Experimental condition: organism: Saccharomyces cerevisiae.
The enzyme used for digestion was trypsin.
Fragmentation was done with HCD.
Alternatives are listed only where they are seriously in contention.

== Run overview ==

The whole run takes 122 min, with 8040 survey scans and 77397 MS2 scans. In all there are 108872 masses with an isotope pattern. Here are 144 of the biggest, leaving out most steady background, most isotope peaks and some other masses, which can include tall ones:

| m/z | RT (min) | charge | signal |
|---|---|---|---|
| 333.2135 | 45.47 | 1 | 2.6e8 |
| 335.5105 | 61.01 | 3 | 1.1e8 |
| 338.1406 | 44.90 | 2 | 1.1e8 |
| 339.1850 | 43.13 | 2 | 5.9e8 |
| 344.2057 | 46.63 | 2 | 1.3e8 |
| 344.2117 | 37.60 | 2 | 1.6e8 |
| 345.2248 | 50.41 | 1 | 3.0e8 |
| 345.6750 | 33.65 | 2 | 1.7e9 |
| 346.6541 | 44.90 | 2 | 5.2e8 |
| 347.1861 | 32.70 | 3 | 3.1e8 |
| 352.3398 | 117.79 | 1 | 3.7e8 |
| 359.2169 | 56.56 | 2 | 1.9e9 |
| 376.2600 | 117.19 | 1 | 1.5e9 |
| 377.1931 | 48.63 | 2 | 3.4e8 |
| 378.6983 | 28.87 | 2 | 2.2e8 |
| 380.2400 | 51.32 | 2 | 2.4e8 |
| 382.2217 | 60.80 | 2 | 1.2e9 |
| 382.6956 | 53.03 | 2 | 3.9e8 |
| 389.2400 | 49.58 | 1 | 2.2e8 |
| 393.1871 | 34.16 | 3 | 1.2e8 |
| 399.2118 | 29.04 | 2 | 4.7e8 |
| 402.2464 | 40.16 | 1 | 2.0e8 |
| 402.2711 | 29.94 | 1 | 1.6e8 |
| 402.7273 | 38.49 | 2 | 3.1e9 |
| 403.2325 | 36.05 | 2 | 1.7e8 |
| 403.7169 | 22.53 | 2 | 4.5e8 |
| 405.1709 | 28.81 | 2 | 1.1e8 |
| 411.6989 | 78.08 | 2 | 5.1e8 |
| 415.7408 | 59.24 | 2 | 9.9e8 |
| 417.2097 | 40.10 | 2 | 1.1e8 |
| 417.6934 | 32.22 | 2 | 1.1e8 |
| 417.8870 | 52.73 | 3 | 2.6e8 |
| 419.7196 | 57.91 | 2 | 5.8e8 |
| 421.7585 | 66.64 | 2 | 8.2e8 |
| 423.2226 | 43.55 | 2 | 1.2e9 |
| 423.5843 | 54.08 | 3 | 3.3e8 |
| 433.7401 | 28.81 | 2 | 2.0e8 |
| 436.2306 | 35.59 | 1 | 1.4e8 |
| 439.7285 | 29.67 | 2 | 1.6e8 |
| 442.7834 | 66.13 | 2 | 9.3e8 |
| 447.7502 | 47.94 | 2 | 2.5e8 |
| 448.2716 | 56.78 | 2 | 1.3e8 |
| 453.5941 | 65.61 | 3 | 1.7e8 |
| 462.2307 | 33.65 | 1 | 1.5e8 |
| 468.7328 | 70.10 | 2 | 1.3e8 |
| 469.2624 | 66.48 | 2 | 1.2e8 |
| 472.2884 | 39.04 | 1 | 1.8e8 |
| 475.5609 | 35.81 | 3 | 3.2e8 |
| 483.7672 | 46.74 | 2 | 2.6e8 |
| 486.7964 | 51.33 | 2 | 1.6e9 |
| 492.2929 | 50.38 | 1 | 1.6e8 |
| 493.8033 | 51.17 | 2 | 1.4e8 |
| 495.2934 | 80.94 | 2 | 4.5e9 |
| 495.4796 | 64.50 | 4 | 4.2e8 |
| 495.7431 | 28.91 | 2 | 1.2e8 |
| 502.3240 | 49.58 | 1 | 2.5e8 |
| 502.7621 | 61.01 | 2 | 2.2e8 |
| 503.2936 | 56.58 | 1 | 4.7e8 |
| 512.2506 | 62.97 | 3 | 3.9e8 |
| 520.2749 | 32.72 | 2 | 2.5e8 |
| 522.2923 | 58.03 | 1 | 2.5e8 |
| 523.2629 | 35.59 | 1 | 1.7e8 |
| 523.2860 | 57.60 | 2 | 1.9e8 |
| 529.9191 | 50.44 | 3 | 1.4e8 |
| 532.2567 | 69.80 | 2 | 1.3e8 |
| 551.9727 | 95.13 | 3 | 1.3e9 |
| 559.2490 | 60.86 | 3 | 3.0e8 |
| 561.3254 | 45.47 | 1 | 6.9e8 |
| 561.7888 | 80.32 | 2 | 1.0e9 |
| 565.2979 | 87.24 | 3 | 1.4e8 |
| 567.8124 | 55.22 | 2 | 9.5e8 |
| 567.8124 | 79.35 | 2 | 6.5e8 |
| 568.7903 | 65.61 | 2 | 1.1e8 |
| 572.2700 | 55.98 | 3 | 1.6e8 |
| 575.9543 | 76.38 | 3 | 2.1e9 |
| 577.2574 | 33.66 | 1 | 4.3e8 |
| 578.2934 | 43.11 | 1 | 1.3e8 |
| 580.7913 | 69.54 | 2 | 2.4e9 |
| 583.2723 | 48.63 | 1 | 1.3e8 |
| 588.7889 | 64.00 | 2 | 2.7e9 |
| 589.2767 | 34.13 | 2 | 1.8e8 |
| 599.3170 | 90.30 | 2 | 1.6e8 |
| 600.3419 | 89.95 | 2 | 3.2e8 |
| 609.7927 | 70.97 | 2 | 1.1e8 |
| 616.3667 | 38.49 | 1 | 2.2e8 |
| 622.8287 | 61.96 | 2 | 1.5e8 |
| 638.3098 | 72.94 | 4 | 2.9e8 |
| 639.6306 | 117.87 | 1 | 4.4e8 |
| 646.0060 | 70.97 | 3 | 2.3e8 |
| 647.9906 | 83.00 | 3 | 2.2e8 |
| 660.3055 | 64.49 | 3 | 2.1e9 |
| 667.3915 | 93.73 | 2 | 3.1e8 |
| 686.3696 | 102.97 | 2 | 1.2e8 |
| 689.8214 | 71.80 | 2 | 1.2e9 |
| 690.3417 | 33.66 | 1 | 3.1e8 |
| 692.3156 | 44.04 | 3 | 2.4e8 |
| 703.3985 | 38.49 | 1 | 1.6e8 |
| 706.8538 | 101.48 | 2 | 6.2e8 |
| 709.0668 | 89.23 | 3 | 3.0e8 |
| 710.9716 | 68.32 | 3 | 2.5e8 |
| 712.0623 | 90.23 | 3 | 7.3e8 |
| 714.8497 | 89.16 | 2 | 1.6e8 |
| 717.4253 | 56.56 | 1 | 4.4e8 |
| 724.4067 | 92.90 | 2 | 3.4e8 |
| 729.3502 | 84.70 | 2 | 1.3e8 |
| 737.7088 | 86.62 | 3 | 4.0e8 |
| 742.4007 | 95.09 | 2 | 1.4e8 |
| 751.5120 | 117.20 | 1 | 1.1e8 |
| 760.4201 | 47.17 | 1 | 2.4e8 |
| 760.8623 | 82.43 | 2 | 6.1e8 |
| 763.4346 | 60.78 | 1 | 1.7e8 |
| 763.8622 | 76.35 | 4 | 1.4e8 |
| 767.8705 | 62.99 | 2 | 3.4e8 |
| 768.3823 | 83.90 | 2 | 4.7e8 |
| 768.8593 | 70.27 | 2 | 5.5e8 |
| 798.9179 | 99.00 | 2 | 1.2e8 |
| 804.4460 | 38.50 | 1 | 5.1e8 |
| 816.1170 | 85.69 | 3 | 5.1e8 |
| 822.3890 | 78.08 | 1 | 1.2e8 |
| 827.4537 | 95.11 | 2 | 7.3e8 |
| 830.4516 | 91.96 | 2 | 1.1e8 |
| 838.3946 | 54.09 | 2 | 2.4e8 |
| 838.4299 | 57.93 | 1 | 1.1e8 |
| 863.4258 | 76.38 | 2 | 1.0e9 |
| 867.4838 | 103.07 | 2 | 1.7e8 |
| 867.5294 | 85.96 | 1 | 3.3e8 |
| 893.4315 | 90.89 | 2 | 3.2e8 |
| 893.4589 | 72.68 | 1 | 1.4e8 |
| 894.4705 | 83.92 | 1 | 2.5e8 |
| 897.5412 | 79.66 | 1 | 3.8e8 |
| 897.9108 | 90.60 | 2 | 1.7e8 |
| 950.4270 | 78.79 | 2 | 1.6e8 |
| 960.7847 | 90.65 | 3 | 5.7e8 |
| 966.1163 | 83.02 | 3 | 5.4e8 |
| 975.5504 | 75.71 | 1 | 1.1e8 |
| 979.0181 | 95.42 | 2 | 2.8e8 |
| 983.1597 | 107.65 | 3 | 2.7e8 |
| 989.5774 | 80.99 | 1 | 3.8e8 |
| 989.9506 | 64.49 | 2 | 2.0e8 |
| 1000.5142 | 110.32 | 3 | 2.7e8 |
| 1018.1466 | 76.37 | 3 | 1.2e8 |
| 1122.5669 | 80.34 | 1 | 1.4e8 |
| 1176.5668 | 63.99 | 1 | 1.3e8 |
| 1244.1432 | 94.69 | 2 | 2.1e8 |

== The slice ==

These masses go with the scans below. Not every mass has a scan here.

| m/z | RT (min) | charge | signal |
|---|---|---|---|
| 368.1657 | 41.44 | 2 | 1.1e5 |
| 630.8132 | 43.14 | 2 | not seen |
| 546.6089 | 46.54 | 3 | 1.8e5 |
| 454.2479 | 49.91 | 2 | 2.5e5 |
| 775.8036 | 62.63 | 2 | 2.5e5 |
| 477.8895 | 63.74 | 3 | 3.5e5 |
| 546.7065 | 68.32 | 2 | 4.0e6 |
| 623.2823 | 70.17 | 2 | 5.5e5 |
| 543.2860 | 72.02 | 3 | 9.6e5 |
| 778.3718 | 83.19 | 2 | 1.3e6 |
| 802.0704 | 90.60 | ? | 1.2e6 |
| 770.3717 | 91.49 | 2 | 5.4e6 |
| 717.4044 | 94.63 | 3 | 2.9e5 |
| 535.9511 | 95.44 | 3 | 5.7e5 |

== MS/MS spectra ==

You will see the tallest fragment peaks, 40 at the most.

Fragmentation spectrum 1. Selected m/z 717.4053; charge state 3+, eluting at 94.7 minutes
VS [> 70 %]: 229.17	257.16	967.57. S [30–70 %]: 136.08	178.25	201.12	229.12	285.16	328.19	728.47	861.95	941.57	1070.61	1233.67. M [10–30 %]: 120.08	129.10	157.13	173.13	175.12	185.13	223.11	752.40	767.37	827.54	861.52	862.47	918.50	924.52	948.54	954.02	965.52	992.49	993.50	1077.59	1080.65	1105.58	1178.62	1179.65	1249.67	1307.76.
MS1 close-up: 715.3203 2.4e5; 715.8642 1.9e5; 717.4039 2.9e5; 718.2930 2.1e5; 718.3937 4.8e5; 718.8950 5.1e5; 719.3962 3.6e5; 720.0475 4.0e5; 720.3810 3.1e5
Ion assignments: no assignments
First choice: unknown

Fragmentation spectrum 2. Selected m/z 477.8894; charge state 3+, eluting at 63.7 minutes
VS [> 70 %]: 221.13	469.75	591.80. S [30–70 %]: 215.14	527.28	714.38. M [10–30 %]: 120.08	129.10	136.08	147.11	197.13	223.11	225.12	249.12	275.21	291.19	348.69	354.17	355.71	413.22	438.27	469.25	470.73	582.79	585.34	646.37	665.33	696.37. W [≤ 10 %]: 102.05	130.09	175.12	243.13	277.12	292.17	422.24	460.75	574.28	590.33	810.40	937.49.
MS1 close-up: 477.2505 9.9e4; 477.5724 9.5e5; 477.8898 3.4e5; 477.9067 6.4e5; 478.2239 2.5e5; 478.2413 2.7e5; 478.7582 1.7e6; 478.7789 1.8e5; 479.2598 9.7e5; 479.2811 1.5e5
Ion assignments:
* 102.05 = a1
* 129.10 = y1-18
* 130.09 = y1-17
* 136.08 = imm. Y
* 147.11 = y1
* 275.21 = y2
* 469.25 = y7^2+
* 646.37 = y5
* 937.49 = y7
First choice: EDSYYQWQGKK [very likely]

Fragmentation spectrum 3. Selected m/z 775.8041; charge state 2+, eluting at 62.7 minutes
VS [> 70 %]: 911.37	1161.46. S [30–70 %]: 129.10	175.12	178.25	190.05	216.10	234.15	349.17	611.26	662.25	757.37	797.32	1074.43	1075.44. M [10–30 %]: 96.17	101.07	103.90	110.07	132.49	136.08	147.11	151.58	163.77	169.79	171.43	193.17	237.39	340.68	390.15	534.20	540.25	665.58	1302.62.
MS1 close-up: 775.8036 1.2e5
Ion assignments:
* 101.07 = imm. Q
* 136.08 = imm. Y
* 175.12 = y1
* 216.10 = internal SQ
* 349.17 = y2
* 390.15 = b3
* 611.26 = y4
* 797.32 = y6
* 911.37 = y7
* 1074.43 = y8
* 1161.46 = y9
First choice: C[+71.0371]SQSYNGEFDC[+71.0371]R [very likely]

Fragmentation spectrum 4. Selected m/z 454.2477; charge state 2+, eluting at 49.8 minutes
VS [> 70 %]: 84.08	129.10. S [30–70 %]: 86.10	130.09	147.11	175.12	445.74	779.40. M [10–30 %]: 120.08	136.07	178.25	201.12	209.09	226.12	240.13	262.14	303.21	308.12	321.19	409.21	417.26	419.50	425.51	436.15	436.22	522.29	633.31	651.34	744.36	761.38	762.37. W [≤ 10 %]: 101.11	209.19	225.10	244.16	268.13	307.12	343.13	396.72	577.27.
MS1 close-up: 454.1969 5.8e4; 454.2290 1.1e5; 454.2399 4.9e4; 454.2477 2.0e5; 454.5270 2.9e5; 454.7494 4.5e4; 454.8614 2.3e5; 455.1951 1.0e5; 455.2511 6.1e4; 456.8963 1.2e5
Ion assignments:
* 84.08 = imm. K-17
* 86.10 = imm. L/I
* 101.11 = a1
* 120.08 = imm. F
* 129.10 = y1-18
* 130.09 = y1-17
* 147.11 = y1
* 240.13 = b2-17
* 262.14 = y2
* 409.21 = y3
* 445.74 = precursor-17^2+
* 522.29 = y4
* 651.34 = y5
* 744.36 = b6-17
* 761.38 = b6
* 762.37 = y6-17
* 779.40 = y6
First choice: KQEIFDK [near certain]

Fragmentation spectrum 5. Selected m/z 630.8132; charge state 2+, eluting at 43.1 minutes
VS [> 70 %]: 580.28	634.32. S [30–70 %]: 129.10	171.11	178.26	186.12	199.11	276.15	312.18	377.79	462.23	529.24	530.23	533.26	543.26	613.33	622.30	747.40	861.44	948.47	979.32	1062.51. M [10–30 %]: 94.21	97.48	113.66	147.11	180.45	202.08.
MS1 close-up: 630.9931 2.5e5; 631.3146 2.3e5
Ion assignments:
* 129.10 = y1-18
* 147.11 = y1
* 171.11 = a2
* 199.11 = b2
* 202.08 = internal NS
* 462.23 = y4
* 533.26 = y5
* 580.28 = y11^2+
* 622.30 = precursor-17^2+
* 634.32 = y6
* 747.40 = y7
* 861.44 = y8
* 948.47 = y9
* 1062.51 = y10
First choice: TPNSNLTANSNK [near certain]

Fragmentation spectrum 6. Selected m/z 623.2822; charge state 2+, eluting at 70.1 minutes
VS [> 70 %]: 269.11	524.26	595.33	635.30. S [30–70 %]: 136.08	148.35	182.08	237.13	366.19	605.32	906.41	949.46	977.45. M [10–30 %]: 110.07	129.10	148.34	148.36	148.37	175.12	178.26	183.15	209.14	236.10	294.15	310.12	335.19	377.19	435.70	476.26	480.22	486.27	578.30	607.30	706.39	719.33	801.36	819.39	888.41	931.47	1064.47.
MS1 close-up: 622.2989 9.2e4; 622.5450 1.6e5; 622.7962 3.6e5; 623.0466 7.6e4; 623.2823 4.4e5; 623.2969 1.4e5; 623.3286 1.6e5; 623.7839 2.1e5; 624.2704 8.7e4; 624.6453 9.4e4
Ion assignments:
* 136.08 = imm. Y
* 182.08 = y1
* 237.13 = b2-17
* 269.11 = y2
* 480.22 = b9-18^2+
* 607.30 = a5
* 635.30 = b5
* 801.36 = b7-18
* 819.39 = b7
* 888.41 = b8-18
* 906.41 = b8
* 949.46 = a9
* 977.45 = b9
* 1064.47 = b10
First choice: RPSYMPSSASY [near certain]

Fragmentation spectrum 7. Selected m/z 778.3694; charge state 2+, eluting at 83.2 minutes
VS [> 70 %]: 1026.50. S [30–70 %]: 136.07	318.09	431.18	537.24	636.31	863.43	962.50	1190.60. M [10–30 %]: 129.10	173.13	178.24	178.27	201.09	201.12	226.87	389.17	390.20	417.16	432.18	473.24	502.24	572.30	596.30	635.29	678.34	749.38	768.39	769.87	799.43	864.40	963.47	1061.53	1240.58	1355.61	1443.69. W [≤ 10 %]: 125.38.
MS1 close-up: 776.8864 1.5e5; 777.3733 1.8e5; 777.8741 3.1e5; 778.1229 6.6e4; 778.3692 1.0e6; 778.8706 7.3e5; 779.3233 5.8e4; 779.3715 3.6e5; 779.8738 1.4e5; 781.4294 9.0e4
Ion assignments:
* 129.10 = y1-18
* 136.07 = imm. Y
* 173.13 = a2
* 201.12 = b2
* 318.09 = internal SDD
* 390.20 = y3
* 417.16 = internal SDDV
* 431.18 = b4
* 473.24 = y4-64
* 537.24 = y4
* 572.30 = y5-64
* 636.31 = y5
* 749.38 = y6
* 799.43 = y7-64
* 863.43 = y7
* 962.50 = y8-64
* 1026.50 = y8
* 1240.58 = y10
* 1355.61 = y11
First choice: ISDDVYNIVM(+15.99)ENK [near certain]

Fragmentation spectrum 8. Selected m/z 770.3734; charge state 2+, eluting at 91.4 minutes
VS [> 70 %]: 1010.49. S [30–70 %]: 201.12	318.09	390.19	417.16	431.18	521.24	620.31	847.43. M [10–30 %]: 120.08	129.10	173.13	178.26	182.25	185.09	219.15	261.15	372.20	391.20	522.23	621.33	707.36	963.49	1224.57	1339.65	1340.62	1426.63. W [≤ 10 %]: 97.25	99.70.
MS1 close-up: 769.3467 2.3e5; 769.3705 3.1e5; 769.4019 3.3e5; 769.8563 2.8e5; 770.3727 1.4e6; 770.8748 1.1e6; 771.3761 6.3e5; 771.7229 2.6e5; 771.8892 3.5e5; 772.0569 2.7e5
Against scan 7, the neutral mass is about 15.99 Da lighter. Recurring here: scan 7's b2, b4 and y3. Shifted by that mass: that scan's y4 to 521.24, y5 to 620.31, y7 to 847.43, y8 to 1010.49, y10 to 1224.57.
Ion assignments:
* 129.10 = y1-18
* 173.13 = a2
* 201.12 = b2
* 261.15 = y2
* 318.09 = internal SDD
* 390.19 = y3
* 431.18 = b4
* 521.24 = y4
* 620.31 = y5
* 847.43 = y7
* 1010.49 = y8
* 1224.57 = y10
* 1426.63 = y12
First choice: ISDDVYNIVMENK [near certain]

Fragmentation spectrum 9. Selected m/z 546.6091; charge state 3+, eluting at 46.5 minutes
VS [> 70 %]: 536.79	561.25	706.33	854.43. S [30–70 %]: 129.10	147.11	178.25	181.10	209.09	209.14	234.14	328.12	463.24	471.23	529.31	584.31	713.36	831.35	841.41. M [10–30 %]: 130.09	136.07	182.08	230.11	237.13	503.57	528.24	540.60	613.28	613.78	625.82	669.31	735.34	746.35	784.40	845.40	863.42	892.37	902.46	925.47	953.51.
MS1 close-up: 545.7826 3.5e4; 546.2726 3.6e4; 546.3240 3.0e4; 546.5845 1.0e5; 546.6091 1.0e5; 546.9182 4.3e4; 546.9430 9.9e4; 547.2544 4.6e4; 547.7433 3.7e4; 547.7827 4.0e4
Ion assignments:
* 129.10 = y1-18
* 130.09 = y1-17
* 136.07 = imm. Y
* 147.11 = y1
* 463.24 = y8^2+
* 471.23 = b4
* 540.60 = precursor-18^3+
* 584.31 = b5
* 669.31 = y5
* 713.36 = b6
* 746.35 = b13^2+
* 784.40 = b7
* 841.41 = b8
* 854.43 = y7
* 925.47 = y8
First choice: RQGELEAGKETYEK [near certain]

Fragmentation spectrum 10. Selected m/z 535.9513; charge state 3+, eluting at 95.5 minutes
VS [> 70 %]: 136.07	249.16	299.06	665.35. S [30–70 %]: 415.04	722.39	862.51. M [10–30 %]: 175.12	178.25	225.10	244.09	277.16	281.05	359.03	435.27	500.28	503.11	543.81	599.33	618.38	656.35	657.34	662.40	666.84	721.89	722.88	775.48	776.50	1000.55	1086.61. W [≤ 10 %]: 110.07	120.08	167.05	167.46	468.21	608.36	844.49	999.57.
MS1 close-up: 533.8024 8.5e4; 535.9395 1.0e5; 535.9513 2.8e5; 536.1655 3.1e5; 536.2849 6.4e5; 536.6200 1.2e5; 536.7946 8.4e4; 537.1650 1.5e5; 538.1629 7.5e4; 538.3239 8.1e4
Ion assignments:
* 110.07 = imm. H
* 120.08 = imm. F
* 136.07 = imm. Y
* 175.12 = y1
* 225.10 = internal SH
* 244.09 = internal DQ
* 249.16 = a2
* 277.16 = b2
* 435.27 = y3
* 500.28 = y8^2+
* 543.81 = y9^2+
* 599.33 = y10-17^2+
* 656.35 = y11-18^2+
* 662.40 = y5
* 665.35 = y11^2+
* 721.89 = y12^2+
* 722.39 = y12^2+ isotope
* 775.48 = y6
* 844.49 = y7-18
* 862.51 = y7
* 999.57 = y8
* 1086.61 = y9
First choice: YIDQSHSLNLFLR [near certain]

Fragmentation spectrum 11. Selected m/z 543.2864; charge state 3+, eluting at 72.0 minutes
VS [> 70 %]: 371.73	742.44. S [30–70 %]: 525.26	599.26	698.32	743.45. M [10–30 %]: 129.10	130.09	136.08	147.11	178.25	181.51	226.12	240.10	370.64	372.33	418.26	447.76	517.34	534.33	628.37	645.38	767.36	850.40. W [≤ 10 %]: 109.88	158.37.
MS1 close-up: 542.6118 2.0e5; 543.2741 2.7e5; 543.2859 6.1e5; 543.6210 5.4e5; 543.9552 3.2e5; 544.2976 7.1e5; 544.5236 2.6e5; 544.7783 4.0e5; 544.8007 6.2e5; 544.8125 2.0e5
Ion assignments:
* 129.10 = y1-18
* 130.09 = y1-17
* 147.11 = y1
* 226.12 = internal PQ
* 371.73 = y7^2+
* 418.26 = y4
* 517.34 = y5
* 599.26 = b5
* 628.37 = y6-17
* 645.38 = y6
* 698.32 = b6
* 742.44 = y7
First choice: NFHAEVSTPQVLSAK [near certain]

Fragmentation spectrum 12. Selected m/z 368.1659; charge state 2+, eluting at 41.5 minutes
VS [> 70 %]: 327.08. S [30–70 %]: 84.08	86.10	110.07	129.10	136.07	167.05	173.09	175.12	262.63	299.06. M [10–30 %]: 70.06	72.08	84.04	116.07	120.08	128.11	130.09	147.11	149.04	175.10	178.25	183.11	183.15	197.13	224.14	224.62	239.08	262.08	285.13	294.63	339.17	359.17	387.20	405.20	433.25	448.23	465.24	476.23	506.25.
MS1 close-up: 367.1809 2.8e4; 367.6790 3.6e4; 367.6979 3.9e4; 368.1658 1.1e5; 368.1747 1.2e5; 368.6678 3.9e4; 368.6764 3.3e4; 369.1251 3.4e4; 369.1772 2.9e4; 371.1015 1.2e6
Ion assignments: no assignments
First choice: not identified

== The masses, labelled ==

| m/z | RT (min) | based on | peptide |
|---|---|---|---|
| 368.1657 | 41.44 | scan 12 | not assigned |
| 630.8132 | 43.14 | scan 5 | TPNSNLTANSNK |
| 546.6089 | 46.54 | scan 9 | RQGELEAGKETYEK |
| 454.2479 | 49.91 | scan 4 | KQEIFDK |
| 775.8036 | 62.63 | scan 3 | C[+71.0371]SQSYNGEFDC[+71.0371]R |
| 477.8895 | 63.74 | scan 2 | EDSYYQWQGKK |
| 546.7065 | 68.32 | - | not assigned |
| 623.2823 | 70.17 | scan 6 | RPSYMPSSASY |
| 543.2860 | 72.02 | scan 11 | NFHAEVSTPQVLSAK |
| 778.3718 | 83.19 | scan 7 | ISDDVYNIVM(+15.99)ENK |
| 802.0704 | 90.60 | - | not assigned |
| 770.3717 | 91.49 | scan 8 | ISDDVYNIVMENK |
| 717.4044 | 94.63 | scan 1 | not assigned |
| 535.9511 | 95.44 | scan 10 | YIDQSHSLNLFLR |